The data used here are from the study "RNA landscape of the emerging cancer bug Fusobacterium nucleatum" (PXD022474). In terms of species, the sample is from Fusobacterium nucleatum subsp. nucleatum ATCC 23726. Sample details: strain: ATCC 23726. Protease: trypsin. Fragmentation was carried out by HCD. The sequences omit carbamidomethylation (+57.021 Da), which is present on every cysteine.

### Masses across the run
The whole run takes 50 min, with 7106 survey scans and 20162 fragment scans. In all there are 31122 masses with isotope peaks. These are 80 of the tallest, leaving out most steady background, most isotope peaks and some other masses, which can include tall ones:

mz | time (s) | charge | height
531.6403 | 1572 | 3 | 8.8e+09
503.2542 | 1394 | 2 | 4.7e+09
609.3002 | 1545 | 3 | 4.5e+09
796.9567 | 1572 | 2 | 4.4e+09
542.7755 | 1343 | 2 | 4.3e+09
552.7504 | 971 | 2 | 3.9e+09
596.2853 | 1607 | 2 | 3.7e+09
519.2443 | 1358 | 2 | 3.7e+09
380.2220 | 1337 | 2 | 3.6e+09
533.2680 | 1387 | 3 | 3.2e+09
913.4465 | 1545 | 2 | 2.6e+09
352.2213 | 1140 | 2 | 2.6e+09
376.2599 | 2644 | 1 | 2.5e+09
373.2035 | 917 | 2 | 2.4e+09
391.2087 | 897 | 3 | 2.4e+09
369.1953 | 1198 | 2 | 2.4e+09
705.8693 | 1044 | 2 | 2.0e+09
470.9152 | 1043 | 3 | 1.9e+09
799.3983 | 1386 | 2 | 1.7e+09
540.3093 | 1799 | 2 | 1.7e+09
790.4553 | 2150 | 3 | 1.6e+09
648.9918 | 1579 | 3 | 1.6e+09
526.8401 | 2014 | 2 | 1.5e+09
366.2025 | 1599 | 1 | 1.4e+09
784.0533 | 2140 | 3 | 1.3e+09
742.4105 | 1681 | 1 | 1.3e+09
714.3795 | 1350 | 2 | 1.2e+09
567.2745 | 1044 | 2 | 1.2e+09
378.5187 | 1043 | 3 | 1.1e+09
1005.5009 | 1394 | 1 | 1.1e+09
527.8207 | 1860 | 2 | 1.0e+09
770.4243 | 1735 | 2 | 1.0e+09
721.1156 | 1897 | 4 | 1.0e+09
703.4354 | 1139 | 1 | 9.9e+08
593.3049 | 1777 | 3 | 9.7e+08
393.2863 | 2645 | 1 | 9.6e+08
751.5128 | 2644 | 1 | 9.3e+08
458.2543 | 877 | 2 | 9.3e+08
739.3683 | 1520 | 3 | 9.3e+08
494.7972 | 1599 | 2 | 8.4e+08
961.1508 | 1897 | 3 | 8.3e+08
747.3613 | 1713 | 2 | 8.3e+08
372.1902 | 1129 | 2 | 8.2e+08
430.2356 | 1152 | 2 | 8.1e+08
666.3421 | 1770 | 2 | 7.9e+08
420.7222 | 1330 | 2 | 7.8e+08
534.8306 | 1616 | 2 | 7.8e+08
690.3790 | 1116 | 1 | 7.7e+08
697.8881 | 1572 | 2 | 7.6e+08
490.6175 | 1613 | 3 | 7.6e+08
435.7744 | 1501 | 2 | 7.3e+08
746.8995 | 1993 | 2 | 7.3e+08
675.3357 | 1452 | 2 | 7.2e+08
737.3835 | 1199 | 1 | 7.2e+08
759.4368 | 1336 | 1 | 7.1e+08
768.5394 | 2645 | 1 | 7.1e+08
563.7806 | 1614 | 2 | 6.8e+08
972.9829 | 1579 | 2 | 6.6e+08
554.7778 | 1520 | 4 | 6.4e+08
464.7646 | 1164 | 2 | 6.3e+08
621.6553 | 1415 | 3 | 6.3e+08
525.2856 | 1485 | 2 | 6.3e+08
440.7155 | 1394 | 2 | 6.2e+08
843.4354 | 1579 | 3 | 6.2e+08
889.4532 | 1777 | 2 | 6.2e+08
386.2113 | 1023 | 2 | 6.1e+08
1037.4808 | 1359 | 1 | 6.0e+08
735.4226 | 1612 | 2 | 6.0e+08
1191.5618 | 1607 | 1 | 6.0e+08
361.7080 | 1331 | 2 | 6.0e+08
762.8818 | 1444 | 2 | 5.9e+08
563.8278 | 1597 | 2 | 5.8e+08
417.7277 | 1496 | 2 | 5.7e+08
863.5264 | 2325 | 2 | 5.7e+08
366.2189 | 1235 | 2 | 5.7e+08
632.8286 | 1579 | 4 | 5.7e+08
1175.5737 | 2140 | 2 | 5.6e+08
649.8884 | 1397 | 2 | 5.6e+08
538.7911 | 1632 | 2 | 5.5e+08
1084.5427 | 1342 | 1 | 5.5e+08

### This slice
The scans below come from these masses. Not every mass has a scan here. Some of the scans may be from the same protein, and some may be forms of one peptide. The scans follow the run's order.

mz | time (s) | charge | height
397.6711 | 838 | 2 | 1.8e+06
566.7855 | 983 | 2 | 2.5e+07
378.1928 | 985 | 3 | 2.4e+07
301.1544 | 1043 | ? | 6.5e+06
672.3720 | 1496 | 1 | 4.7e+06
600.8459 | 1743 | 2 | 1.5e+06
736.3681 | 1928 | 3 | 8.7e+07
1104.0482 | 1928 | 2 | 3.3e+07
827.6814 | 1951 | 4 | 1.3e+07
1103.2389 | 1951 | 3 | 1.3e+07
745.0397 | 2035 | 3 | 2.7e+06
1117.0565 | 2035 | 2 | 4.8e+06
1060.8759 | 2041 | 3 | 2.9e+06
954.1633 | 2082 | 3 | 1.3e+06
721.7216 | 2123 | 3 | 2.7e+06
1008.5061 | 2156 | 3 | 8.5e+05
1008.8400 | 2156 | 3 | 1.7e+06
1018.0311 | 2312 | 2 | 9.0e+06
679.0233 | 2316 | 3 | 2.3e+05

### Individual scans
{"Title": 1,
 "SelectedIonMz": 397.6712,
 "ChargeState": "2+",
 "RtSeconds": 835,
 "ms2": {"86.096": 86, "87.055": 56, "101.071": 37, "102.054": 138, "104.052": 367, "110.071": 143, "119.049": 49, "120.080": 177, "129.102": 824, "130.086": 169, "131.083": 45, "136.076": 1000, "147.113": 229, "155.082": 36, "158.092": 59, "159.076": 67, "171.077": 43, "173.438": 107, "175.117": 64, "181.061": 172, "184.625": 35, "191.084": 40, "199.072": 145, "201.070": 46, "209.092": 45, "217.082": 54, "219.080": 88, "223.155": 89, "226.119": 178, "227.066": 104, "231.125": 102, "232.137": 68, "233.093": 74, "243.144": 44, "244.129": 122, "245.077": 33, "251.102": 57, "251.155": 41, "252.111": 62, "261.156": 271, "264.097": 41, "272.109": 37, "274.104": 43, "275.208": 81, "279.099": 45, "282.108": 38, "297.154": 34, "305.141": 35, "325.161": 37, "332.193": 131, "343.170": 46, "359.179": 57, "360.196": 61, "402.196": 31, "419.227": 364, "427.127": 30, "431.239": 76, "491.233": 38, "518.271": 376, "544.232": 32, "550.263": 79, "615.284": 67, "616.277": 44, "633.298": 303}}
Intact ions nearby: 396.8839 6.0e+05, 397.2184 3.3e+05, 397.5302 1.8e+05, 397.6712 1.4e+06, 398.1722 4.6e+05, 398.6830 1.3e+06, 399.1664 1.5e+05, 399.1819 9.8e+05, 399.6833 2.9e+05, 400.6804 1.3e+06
Likeliest peptide: EDMSANK
Chance of being right: 90%
Competing matches: n/a
From: ABC transporter, solute-binding protein (HMPREF0397_0121, D5RA86)
Peak assignments:
87.055: imm(N)
102.054: a1
104.052: imm(M)
129.102: y1-H2O
130.086: y1-NH3
147.113: y1
217.082: a2
227.066: b2-H2O
243.144: y2-H2O
244.129: y2-NH3
245.077: b2
261.156: y2
332.193: y3
402.196: y4-NH3
419.227: y4
550.263: y5

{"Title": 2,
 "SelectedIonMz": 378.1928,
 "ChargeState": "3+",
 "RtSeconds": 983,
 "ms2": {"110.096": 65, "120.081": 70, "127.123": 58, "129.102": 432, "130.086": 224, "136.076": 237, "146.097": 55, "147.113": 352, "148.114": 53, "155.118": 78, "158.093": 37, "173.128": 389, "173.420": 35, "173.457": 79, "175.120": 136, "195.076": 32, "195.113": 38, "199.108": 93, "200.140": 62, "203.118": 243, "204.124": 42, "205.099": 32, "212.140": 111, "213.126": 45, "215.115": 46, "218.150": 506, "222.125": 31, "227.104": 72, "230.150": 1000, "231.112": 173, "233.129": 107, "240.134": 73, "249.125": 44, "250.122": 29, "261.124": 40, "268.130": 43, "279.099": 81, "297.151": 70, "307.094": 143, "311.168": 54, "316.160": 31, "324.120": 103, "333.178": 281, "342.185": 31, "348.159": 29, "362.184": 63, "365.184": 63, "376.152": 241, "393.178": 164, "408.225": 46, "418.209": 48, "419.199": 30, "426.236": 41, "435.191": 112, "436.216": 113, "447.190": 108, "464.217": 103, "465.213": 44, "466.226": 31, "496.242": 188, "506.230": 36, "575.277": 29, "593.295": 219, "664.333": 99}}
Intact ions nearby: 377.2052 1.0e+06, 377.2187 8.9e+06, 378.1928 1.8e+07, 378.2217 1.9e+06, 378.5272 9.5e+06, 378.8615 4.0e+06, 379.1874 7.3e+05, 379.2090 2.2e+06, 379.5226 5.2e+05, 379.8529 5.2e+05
Likeliest peptide: NPEKAPYDAK
Chance of being right: 99%
Competing matches: n/a
From: ABC transporter, solute-binding protein (HMPREF0397_0121, D5RA86)
Peak assignments:
129.102: y1-H2O
130.086: y1-NH3
136.076: imm(Y)
147.113: y1
195.076: b2-NH3
200.140: y2-H2O
218.150: y2
297.151: y5^2
324.120: b3-NH3
333.178: y3
376.152: internal PYD
426.236: internal PEKA
447.190: internal APYD
496.242: y4
593.295: y5
664.333: y6

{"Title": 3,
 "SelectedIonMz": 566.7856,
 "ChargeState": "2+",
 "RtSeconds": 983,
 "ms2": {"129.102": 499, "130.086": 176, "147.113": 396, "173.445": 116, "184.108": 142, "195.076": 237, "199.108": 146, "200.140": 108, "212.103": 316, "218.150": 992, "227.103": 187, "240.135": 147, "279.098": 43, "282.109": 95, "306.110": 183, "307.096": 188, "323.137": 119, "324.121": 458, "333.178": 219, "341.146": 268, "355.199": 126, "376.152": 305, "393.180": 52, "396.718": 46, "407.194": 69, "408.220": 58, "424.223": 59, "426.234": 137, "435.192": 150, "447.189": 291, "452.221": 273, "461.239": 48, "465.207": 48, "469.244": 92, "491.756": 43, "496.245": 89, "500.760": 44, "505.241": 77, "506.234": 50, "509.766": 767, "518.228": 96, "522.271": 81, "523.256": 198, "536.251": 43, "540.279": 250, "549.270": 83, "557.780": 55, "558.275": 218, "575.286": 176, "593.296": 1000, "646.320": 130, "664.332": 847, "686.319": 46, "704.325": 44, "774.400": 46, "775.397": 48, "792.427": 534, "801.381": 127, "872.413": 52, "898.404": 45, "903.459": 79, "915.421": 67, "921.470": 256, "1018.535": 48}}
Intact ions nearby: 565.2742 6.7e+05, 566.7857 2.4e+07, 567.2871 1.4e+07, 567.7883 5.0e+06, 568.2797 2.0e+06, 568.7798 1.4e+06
Same neutral mass as scan 2, in a different charge state and at about the same time. Shared peaks include scan 2's y1, y2, y3, y4, y5 and y6.
Likeliest peptide: NPEKAPYDAK
Chance of being right: 99%
Competing matches: n/a
From: ABC transporter, solute-binding protein (HMPREF0397_0121, D5RA86)
Peak assignments:
129.102: y1-H2O
130.086: y1-NH3
147.113: y1
184.108: a2
195.076: b2-NH3
199.108: internal PE-CO
200.140: y2-H2O
212.103: b2
218.150: y2
227.103: internal PE
279.098: internal YD
323.137: b3-H2O
324.121: b3-NH3
333.178: y3
341.146: b3
355.199: internal PEK
376.152: internal PYD
396.718: y7^2
426.234: internal PEKA
447.189: internal APYD
461.239: y8^2
469.244: b4
496.245: y4
500.760: y9-H2O^2
509.766: y9^2
522.271: b5-H2O
523.256: b5-NH3
540.279: b5
557.780: p-H2O^2
558.275: p-NH3^2
575.286: y5-H2O
593.296: y5
646.320: y6-H2O
664.332: y6
775.397: y7-NH3
792.427: y7
898.404: b8-NH3
903.459: y8-H2O
915.421: b8
921.470: y8

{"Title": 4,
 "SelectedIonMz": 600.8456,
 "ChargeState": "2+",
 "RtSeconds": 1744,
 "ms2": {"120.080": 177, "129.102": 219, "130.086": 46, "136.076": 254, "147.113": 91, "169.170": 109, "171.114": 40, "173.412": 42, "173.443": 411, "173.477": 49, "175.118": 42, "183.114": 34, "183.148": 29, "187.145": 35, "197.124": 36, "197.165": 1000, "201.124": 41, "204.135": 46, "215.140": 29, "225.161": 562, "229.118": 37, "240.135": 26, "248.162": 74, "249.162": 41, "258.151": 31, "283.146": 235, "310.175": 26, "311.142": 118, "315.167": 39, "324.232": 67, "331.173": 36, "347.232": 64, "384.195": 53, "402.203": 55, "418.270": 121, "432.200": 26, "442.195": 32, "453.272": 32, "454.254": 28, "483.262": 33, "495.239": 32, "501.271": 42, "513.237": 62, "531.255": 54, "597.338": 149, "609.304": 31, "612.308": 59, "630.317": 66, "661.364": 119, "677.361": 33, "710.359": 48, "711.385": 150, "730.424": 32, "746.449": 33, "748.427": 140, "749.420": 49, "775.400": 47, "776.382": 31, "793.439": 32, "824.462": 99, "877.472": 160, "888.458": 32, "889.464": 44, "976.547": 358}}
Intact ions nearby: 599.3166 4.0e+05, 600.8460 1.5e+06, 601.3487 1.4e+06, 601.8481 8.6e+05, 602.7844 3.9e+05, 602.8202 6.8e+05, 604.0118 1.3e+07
Likeliest peptide: (+26)-VVVESGSVAVTK
Chance of being right: 85%
Competing matches: n/a
From: ABC transporter, solute-binding protein (HMPREF0397_0121, D5RA86)
Peak assignments:
129.102: y1-H2O
130.086: y1-NH3
147.113: y1
171.114: internal VA
183.114: internal VT-H2O
197.165: a2
201.124: internal VT
225.161: b2
229.118: internal VE
248.162: y2
315.167: internal GSVA
324.232: b3
347.232: y3
418.270: y4
453.272: b4
597.338: b6
730.424: y8-H2O
748.427: y8
877.472: y9
976.547: y10

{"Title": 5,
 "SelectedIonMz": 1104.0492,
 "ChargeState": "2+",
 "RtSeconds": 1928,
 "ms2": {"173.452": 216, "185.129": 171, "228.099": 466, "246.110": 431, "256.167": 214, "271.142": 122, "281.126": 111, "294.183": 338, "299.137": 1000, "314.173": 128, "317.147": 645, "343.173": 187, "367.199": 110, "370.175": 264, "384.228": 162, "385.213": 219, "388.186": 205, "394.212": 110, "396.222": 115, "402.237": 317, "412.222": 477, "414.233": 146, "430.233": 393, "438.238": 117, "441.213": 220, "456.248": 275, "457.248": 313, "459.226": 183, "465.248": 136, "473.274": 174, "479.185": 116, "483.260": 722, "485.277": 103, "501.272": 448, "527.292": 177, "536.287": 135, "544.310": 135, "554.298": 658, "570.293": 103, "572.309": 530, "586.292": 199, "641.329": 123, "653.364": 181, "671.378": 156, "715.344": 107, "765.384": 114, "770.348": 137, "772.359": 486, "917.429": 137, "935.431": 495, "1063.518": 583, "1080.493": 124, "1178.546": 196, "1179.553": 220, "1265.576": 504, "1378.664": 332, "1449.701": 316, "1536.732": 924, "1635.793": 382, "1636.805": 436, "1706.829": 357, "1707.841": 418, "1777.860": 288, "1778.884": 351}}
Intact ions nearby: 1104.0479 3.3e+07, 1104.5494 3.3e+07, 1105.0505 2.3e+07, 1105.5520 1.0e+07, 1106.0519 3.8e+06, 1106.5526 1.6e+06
Likeliest peptide: SGTALAAVSALSDKYGEEYFK
Chance of being right: 99%
Competing matches: n/a
From: ABC transporter, solute-binding protein (HMPREF0397_0121, D5RA86)
Peak assignments:
185.129: internal AL
228.099: b3-H2O
246.110: b3
256.167: internal ALA
294.183: y2
299.137: b4-H2O
317.147: b4
402.237: a5
412.222: b5-H2O
430.233: b5
457.248: y3
473.274: a6
479.185: internal YGEE
483.260: b6-H2O
501.272: b6
544.310: a7
554.298: b7-H2O
572.309: b7
586.292: y4
653.364: b8-H2O
671.378: b8
715.344: y5
772.359: y6
935.431: y7
1063.518: y8
1178.546: y9
1179.553: y9 iso1
1265.576: y10
1378.664: y11
1449.701: y12
1536.732: y13
1635.793: y14
1636.805: y14 iso1
1706.829: y15
1707.841: y15 iso1
1777.860: y16

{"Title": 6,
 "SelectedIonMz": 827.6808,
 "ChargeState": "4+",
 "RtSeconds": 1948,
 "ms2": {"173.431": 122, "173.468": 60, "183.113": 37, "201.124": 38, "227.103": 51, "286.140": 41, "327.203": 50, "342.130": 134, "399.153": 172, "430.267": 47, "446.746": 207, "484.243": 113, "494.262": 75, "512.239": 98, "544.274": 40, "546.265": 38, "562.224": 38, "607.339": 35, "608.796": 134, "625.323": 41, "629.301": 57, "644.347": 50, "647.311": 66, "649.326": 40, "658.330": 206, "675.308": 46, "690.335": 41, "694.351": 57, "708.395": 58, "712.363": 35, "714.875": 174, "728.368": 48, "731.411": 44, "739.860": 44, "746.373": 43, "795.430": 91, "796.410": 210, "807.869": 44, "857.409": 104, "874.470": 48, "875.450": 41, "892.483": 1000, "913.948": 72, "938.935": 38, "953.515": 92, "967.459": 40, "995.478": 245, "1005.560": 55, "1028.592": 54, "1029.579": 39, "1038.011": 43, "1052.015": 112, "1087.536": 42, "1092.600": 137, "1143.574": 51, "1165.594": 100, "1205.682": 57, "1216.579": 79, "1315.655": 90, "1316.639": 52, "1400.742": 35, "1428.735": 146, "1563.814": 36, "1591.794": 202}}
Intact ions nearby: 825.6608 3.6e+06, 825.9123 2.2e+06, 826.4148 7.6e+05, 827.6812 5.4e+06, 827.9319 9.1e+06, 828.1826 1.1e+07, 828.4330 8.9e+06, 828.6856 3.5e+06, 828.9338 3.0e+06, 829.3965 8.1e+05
Likeliest peptide: KREEENSTLEVIYPEDGIISIPSTIM(ox)TVK
Chance of being right: 99%
Competing matches: n/a
From: ABC transporter, solute-binding protein (HMPREF0397_0121, D5RA86)
Peak assignments:
183.113: internal IS-H2O
201.124: internal IS
227.103: internal PE
286.140: internal DGI
342.130: internal PED
399.153: internal PEDG
430.267: y4-CH4SO
446.746: y8^2
494.262: y4
512.239: internal PEDGI
544.274: b9^2
607.339: y5
608.796: b10^2
625.323: internal PEDGII
647.311: internal PSTIM(ox)T
649.326: b11-H2O^2
658.330: b11^2
708.395: y6
714.875: b12^2
795.430: y7
796.410: b13^2
874.470: y8-H2O
875.450: y8-NH3
892.483: y8
995.478: b17^2
1005.560: y9
1052.015: b18^2
1087.536: b9
1092.600: y10
1143.574: b20-NH3^2
1205.682: y11
1216.579: b10
1315.655: b11
1400.742: a12
1428.735: b12
1563.814: a13
1591.794: b13

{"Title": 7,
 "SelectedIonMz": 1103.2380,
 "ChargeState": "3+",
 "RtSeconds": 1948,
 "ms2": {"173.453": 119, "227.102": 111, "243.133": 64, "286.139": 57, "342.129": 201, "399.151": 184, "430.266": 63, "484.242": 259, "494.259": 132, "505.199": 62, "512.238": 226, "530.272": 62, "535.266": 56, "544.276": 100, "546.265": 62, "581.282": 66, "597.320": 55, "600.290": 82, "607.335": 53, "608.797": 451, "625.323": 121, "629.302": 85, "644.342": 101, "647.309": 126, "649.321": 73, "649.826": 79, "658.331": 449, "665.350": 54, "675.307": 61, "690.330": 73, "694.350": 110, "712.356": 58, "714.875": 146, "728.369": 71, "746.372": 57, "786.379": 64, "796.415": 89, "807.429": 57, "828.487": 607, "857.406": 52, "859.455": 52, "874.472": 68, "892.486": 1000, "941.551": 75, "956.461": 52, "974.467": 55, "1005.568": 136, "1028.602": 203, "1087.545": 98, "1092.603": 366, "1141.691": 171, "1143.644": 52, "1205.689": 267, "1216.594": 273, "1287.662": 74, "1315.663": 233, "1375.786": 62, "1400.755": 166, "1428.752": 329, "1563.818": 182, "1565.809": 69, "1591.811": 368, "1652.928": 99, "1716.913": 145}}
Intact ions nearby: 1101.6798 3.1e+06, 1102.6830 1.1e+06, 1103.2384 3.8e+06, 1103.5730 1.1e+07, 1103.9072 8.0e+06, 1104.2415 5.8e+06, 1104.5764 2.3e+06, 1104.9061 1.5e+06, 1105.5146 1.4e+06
The same neutral mass as scan 6, at another charge and at about the same time. Recurring here: scan 6's b12^2, b13, b13^2, y4, y8, y9, y10 and y11.
Likeliest peptide: KREEENSTLEVIYPEDGIISIPSTIM(ox)TVK
Chance of being right: 90%
Competing matches: n/a
From: ABC transporter, solute-binding protein (HMPREF0397_0121, D5RA86)
Peak assignments:
342.129: internal PED
399.151: internal PEDG
430.266: y4-CH4SO
494.259: y4
505.199: internal YPED
512.238: internal PEDGI
535.266: b9-H2O^2
544.276: b9^2
546.265: internal PSTIM(ox)
600.290: b10-NH3^2
608.797: b10^2
625.323: internal PEDGII
647.309: internal PSTIM(ox)T
649.321: b11-H2O^2
649.826: b11-NH3^2
658.331: b11^2
714.875: b12^2
786.379: b6
796.415: b13^2
828.487: y8-CH4SO
874.472: y8-H2O
892.486: y8
956.461: b8-H2O
974.467: b8
1005.568: y9
1028.602: y10-CH4SO
1087.545: b9
1092.603: y10
1141.691: y11-CH4SO
1205.689: y11
1216.594: b10
1287.662: a11
1315.663: b11
1375.786: y13
1400.755: a12
1428.752: b12
1563.818: a13
1591.811: b13
1652.928: y16-CH4SO
1716.913: y16

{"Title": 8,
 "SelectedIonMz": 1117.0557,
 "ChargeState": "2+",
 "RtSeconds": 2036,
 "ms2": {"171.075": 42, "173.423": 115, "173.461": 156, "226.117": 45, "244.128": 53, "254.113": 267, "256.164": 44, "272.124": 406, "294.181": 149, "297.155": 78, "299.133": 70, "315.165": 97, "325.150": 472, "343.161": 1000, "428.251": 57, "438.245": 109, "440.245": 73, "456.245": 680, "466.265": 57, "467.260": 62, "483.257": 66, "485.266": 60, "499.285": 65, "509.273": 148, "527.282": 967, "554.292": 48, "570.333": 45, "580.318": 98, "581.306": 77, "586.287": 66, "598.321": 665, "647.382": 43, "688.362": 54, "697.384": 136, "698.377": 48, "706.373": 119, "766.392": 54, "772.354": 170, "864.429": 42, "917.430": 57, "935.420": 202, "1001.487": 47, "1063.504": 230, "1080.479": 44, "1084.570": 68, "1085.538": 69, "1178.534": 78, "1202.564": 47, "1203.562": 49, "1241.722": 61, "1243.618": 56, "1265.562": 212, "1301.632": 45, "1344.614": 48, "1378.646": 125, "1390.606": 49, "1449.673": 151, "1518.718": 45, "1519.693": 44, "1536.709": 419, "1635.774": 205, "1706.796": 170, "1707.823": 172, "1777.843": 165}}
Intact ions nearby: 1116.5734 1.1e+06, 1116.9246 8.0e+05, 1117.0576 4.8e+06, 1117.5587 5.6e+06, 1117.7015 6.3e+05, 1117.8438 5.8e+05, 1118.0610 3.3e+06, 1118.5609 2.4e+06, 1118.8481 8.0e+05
Compared with scan 5, the neutral mass is about 26.01 Da heavier. Shared peaks include that scan's y9, y10, y11, y12, y13, y14, y15 and y16. Shifted by that mass: that scan's b3 to 272.124, b4 to 343.161, b5 to 456.245, b6 to 527.282, b7 to 598.321.
Likeliest peptide: (+26)-SGTALAAVSALSDKYGEEYFK
Chance of being right: 90%
Competing matches: n/a
From: ABC transporter, solute-binding protein (HMPREF0397_0121, D5RA86)
Peak assignments:
171.075: b2
244.128: a3
254.113: b3-H2O
256.164: internal ALA
272.124: b3
294.181: y2
315.165: a4
325.150: b4-H2O
343.161: b4
428.251: a5
456.245: b5
499.285: a6
509.273: b6-H2O
527.282: b6
580.318: b7-H2O
586.287: y4
598.321: b7
697.384: b8
772.354: y6
935.420: y7
1063.504: y8
1178.534: y9
1265.562: y10
1378.646: y11
1449.673: y12
1518.718: y13-H2O
1519.693: y13-NH3
1536.709: y13
1635.774: y14
1706.796: y15
1777.843: y16

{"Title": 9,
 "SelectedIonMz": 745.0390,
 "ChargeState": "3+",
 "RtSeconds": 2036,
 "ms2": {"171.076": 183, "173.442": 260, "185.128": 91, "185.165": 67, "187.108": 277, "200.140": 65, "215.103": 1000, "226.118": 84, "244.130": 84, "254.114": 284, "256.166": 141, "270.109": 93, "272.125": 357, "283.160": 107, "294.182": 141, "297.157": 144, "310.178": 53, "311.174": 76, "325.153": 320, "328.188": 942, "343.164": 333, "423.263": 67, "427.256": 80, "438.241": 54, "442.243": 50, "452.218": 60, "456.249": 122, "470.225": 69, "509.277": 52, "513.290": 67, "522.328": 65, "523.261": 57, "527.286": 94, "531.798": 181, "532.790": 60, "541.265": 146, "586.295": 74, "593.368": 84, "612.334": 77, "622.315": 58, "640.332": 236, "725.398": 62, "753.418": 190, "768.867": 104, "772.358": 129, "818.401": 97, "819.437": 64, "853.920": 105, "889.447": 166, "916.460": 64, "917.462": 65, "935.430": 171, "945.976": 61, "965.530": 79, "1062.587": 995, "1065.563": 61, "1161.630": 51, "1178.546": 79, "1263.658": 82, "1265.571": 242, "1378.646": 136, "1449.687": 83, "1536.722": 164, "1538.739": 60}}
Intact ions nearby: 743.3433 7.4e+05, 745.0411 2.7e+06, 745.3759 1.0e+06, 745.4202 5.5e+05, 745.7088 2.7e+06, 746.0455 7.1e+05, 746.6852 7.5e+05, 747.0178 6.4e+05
Same neutral mass as scan 8, at another charge and at about the same time. The peaks in common include that scan's y4, y6, y7, y9, y10, y11, y12 and y13.
Likeliest peptide: (+26)-SGTALAAVSALSDKYGEEYFK
Chance of being right: 80%
Competing matches: n/a
From: ABC transporter, solute-binding protein (HMPREF0397_0121, D5RA86), if the peptide is right
Peak assignments:
171.076: b2
244.130: a3
254.114: b3-H2O
256.166: internal ALA
272.125: b3
294.182: y2
325.153: b4-H2O
343.164: b4
438.241: b5-H2O
456.249: b5
509.277: b6-H2O
523.261: y8-H2O^2
527.286: b6
586.295: y4
768.867: y13^2
772.358: y6
818.401: y14^2
853.920: y15^2
889.447: y16^2
935.430: y7
945.976: y17^2
1178.546: y9
1265.571: y10
1378.646: y11
1449.687: y12
1536.722: y13

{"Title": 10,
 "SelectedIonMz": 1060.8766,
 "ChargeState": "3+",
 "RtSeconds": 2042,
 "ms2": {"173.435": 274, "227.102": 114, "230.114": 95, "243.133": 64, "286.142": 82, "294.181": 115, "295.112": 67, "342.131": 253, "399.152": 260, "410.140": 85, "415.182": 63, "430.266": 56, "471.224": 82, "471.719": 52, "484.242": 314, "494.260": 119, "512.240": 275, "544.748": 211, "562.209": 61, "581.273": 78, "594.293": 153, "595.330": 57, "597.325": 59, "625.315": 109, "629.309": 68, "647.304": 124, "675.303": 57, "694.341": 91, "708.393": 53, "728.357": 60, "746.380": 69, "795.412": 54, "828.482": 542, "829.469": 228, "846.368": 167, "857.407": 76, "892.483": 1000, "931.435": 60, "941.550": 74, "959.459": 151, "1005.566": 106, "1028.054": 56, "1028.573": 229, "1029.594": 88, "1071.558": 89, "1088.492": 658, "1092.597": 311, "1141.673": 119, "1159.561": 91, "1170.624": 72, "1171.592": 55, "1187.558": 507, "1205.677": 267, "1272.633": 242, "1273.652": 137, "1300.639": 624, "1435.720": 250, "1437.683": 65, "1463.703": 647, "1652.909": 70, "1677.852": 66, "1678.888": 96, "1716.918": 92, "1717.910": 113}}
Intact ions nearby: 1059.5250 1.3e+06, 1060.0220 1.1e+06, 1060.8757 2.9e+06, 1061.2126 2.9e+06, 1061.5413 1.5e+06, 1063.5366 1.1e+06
Likeliest peptide: REEENSTLEVIYPEDGIISIPSTIM(ox)TVK isolated at M+1
Chance of being right: 90%
Competing matches: n/a
From: ABC transporter, solute-binding protein (HMPREF0397_0121, D5RA86)
Peak assignments:
227.102: internal PE
243.133: internal LE
286.142: internal DGI
342.131: internal PED
399.152: internal PEDG
415.182: internal EDGI
430.266: y4-CH4SO
471.224: b8-H2O^2
471.719: b8-NH3^2
494.260: y4
512.240: internal PEDGI
544.748: b9^2
708.393: y6
828.482: y8-CH4SO
846.368: b7
892.483: y8
931.435: b16^2
959.459: b8
1005.566: y9
1088.492: b9
1092.597: y10
1159.561: a10
1187.558: b10
1205.677: y11
1300.639: b11
1463.703: b12
1652.909: y16-CH4SO
1716.918: y16
1717.910: y16 iso1

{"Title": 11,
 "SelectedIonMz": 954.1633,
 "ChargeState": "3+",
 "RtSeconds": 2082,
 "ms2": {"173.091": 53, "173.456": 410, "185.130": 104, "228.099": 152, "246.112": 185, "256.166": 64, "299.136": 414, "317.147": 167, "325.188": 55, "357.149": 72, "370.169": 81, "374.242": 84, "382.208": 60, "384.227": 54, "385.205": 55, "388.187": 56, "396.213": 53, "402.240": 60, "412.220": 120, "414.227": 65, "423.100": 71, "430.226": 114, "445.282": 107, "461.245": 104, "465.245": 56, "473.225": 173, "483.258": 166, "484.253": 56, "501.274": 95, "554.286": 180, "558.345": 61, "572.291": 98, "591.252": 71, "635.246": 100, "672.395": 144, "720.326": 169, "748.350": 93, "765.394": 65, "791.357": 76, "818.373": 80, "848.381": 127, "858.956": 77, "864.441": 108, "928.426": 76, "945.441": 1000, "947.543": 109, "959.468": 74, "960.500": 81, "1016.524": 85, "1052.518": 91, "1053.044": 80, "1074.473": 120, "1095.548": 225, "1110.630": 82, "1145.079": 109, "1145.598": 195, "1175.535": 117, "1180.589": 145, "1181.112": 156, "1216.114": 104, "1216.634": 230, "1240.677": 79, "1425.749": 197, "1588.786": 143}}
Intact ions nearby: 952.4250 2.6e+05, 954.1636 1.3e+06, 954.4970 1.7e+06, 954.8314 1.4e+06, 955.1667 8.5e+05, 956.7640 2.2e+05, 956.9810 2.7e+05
Relative to scan 5, this peptide measures about 653.38 Da heavier. The peaks in common include scan 5's b3, b4, b5 and b6. Moved by the same mass: that scan's y3 to 1110.630 (y9 here), y6 to 1425.749 (y12 here), y7 to 1588.786 (y13 here).
Likeliest peptide: SGTALAAVSALSDKYGEEYFKNLANLK
Chance of being right: 99%
Competing matches: n/a
From: ABC transporter, solute-binding protein (HMPREF0397_0121, D5RA86)
Peak assignments:
228.099: b3-H2O
246.112: b3
256.166: internal ALA
299.136: b4-H2O
317.147: b4
374.242: y3
412.220: b5-H2O
430.226: b5
445.282: y4
483.258: b6-H2O
501.274: b6
554.286: b7-H2O
672.395: y6
858.956: y14^2
1016.524: y17^2
1095.548: y19^2
1110.630: y9
1145.079: y20^2
1180.589: y21^2
1216.114: y22^2
1425.749: y12
1588.786: y13

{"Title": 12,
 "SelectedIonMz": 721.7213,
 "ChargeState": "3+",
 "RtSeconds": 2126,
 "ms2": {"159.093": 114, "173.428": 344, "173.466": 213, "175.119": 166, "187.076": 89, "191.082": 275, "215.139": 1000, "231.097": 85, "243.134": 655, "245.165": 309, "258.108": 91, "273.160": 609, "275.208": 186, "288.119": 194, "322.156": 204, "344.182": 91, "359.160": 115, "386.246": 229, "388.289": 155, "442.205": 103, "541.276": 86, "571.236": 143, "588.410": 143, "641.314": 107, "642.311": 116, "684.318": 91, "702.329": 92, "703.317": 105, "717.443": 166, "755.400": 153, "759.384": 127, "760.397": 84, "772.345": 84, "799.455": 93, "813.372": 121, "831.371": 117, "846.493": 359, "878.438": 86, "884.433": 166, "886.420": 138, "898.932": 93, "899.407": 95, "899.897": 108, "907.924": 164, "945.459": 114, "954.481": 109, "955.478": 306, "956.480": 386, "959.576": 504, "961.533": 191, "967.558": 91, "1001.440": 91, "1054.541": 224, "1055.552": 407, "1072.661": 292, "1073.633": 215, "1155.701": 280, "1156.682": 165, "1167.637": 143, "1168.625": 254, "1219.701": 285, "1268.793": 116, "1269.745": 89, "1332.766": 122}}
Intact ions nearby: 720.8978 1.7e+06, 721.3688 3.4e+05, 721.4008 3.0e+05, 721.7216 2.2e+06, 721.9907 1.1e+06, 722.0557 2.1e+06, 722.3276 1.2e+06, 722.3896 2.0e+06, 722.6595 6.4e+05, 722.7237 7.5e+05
Likeliest peptide: LETGEATEIM(ox)ILEESILKK
Chance of being right: 99%
Competing matches: n/a
From: ABC transporter, solute-binding protein (HMPREF0397_0121, D5RA86)
Peak assignments:
215.139: a2
243.134: b2
258.108: internal GEA
275.208: y2
288.119: internal ETG
344.182: b3
388.289: y3
588.410: y5
684.318: b7-H2O
702.329: b7
717.443: y6
813.372: b8-H2O
831.371: b8
846.493: y7
959.576: y8
1072.661: y9
1155.701: y10-CH4SO
1219.701: y10
1332.766: y11

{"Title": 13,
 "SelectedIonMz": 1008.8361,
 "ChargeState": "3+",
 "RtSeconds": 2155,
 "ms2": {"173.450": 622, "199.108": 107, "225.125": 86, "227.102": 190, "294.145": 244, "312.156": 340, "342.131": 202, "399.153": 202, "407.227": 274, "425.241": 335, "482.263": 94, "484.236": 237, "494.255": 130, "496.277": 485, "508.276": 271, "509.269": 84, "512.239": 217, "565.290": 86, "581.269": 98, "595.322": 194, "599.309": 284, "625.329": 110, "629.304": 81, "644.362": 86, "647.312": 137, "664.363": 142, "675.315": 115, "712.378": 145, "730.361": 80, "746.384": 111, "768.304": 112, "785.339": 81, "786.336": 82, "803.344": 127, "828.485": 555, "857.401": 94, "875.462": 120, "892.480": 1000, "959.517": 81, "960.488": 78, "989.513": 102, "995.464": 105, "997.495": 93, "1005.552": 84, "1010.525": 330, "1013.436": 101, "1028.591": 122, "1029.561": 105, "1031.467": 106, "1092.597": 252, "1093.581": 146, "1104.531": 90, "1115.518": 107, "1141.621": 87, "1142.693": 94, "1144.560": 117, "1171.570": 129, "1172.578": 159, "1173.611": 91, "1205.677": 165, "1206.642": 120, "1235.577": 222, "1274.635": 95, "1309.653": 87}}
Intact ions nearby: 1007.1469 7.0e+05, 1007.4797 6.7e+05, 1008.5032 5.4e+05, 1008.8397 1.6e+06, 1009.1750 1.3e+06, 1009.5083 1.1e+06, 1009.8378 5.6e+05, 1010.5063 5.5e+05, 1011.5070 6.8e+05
Likeliest peptide: EEENSTLEVIYPEDGIISIPSTIM(ox)TVK isolated at M+1
Chance of being right: 90%
Competing matches: n/a
From: ABC transporter, solute-binding protein (HMPREF0397_0121, D5RA86)
Peak assignments:
494.255: y4
785.339: b7-H2O
786.336: b7-H2O iso1
803.344: b7
828.485: y8-CH4SO
875.462: y8-NH3
892.480: y8
1005.552: y9
1013.436: b9-H2O
1028.591: y10-CH4SO
1031.467: b9
1092.597: y10
1205.677: y11

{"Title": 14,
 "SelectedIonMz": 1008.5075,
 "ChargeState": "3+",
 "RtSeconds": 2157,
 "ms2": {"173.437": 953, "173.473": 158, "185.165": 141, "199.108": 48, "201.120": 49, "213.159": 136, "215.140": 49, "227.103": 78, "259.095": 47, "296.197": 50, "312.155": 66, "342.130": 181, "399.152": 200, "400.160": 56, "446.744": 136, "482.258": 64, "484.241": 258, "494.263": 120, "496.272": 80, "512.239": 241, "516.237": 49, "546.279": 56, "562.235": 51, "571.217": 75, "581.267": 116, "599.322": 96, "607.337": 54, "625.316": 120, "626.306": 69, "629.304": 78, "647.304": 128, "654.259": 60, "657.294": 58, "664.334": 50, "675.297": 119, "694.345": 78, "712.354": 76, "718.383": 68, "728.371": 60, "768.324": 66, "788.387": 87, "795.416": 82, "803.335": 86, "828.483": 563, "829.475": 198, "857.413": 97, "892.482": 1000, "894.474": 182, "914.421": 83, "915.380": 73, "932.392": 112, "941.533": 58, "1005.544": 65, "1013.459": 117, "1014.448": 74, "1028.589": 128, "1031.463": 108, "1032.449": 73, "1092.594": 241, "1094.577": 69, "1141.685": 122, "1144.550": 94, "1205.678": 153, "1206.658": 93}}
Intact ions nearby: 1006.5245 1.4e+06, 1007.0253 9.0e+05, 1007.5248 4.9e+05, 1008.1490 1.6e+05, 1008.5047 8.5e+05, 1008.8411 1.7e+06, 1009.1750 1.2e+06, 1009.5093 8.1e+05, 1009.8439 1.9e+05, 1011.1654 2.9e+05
Against scan 7, the neutral mass is about 284.19 Da lighter. Shared peaks include that scan's y4, y8, y10 and y11. Shifted by that mass: that scan's b9 to 803.335 (b7 here), b10 to 932.392 (b8 here), b11 to 1031.463 (b9 here), b12 to 1144.550 (b10 here).
Likeliest peptide: EEENSTLEVIYPEDGIISIPSTIM(ox)TVK
Chance of being right: 90%
Competing matches: n/a
From: ABC transporter, solute-binding protein (HMPREF0397_0121, D5RA86)
Peak assignments:
259.095: b2
342.130: internal PED
399.152: internal PEDG
446.744: y8^2
494.263: y4
607.337: y5
625.316: internal PEDGII
647.304: internal PSTIM(ox)T
795.416: y7
803.335: b7
828.483: y8-CH4SO
892.482: y8
932.392: b8
1013.459: b9-H2O
1031.463: b9
1092.594: y10
1141.685: y11-CH4SO
1144.550: b10
1205.678: y11

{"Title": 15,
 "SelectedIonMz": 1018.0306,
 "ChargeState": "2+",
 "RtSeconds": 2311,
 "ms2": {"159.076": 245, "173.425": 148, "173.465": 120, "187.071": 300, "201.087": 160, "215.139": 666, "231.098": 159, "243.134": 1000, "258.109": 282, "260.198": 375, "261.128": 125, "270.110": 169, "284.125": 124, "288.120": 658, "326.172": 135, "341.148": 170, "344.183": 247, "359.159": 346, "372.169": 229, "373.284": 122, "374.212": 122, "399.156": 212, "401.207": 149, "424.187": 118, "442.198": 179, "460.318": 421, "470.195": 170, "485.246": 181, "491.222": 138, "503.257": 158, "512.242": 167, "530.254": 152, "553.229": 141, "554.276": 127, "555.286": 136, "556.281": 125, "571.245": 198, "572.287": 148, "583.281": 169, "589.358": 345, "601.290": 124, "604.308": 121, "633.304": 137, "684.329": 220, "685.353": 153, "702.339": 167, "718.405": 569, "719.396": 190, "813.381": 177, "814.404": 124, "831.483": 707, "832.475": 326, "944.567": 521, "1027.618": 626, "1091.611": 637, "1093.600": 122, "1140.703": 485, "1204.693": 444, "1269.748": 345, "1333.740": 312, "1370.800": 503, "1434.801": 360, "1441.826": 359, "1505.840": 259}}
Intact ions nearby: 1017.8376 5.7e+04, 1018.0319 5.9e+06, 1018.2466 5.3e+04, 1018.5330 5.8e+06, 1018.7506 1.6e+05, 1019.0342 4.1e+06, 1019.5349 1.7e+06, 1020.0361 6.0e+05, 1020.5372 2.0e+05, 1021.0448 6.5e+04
Relative to scan 12, the neutral mass is about 128.10 Da lighter. Shared peaks include scan 12's b2, b3 and b7. Shifted by that mass: that scan's y3 to 260.198 (y2 here), y5 to 460.318 (y4 here), y6 to 589.358 (y5 here), y7 to 718.405 (y6 here), y8 to 831.483 (y7 here).
Likeliest peptide: LETGEATEIM(ox)ILEESILK
Chance of being right: 99%
Competing matches: n/a
From: ABC transporter, solute-binding protein (HMPREF0397_0121, D5RA86)
Peak assignments:
159.076: internal TG
187.071: internal GE
201.087: internal EA
215.139: a2
231.098: internal ET
243.134: b2
258.109: internal GEA
260.198: y2
261.128: internal IM(ox)
270.110: internal ETG-H2O
288.120: internal ETG
326.172: b3-H2O
344.183: b3
359.159: internal TGEA
373.284: y3
374.212: internal IM(ox)I
401.207: b4
460.318: y4
491.222: internal TEIM(ox)
503.257: internal EIM(ox)I
512.242: b5-H2O
530.254: b5
583.281: b6-H2O
589.358: y5
601.290: b6
684.329: b7-H2O
702.339: b7
718.405: y6
813.381: b8-H2O
831.483: y7
944.567: y8
1027.618: y9-CH4SO
1091.611: y9
1140.703: y10-CH4SO
1204.693: y10
1269.748: y11-CH4SO
1333.740: y11
1434.801: y12
1441.826: y13-CH4SO
1505.840: y13

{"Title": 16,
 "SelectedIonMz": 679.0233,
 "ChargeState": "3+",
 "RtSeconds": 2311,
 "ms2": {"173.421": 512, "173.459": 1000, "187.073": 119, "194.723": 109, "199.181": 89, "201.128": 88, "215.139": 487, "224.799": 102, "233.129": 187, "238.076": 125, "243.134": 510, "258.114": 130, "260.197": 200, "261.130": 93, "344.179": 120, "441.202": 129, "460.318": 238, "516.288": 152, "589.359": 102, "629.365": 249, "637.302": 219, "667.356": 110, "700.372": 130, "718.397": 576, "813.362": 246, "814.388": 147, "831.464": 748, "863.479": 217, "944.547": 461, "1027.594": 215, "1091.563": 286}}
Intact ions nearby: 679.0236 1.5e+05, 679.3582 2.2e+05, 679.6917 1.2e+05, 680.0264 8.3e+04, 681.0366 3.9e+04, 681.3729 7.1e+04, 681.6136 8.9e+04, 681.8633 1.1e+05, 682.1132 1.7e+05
The same neutral mass as scan 15, at another charge and at about the same time. The peaks in common include that scan's b2, b3, y2, y4, y5, y6 and y8.
Likeliest peptide: LETGEATEIM(ox)ILEESILK
Chance of being right: 90%
Competing matches: n/a
From: ABC transporter, solute-binding protein (HMPREF0397_0121, D5RA86)
Peak assignments:
215.139: a2
243.134: b2
260.197: y2
344.179: b3
460.318: y4
589.359: y5
667.356: y11^2
718.397: y6
813.362: b8-H2O
944.547: y8

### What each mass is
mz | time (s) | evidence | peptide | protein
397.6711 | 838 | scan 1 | EDMSANK | ABC transporter, solute-binding protein (D5RA86)
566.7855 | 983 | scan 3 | NPEKAPYDAK | ABC transporter, solute-binding protein (D5RA86)
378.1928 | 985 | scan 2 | NPEKAPYDAK | ABC transporter, solute-binding protein (D5RA86)
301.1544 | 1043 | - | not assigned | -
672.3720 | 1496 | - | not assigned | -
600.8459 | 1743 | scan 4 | (+26)-VVVESGSVAVTK | ABC transporter, solute-binding protein (D5RA86)
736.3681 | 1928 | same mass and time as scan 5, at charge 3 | SGTALAAVSALSDKYGEEYFK | ABC transporter, solute-binding protein (D5RA86)
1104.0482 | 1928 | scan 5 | SGTALAAVSALSDKYGEEYFK | ABC transporter, solute-binding protein (D5RA86)
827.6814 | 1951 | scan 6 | KREEENSTLEVIYPEDGIISIPSTIM(ox)TVK | ABC transporter, solute-binding protein (D5RA86)
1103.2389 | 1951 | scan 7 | KREEENSTLEVIYPEDGIISIPSTIM(ox)TVK | ABC transporter, solute-binding protein (D5RA86)
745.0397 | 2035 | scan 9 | (+26)-SGTALAAVSALSDKYGEEYFK (uncertain) | ABC transporter, solute-binding protein (D5RA86), if the peptide is right
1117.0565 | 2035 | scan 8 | (+26)-SGTALAAVSALSDKYGEEYFK | ABC transporter, solute-binding protein (D5RA86)
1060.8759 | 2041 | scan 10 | REEENSTLEVIYPEDGIISIPSTIM(ox)TVK isolated at M+1 | ABC transporter, solute-binding protein (D5RA86)
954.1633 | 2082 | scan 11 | SGTALAAVSALSDKYGEEYFKNLANLK | ABC transporter, solute-binding protein (D5RA86)
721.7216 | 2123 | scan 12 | LETGEATEIM(ox)ILEESILKK | ABC transporter, solute-binding protein (D5RA86)
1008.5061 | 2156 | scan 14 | EEENSTLEVIYPEDGIISIPSTIM(ox)TVK | ABC transporter, solute-binding protein (D5RA86)
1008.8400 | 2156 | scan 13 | EEENSTLEVIYPEDGIISIPSTIM(ox)TVK isolated at M+1 | ABC transporter, solute-binding protein (D5RA86)
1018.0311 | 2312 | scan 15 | LETGEATEIM(ox)ILEESILK | ABC transporter, solute-binding protein (D5RA86)
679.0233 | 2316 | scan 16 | LETGEATEIM(ox)ILEESILK | ABC transporter, solute-binding protein (D5RA86)

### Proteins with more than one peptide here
- Scans 1, 2, 3, 4, 5, 6, 7, 8, 10, 11, 12, 13, 14, 15 and 16: 10 peptides of ABC transporter, solute-binding protein (HMPREF0397_0121, D5RA86). These scans cover residues 183-275 and 307-316 of its 352 residues. Scan 9 may belong here too.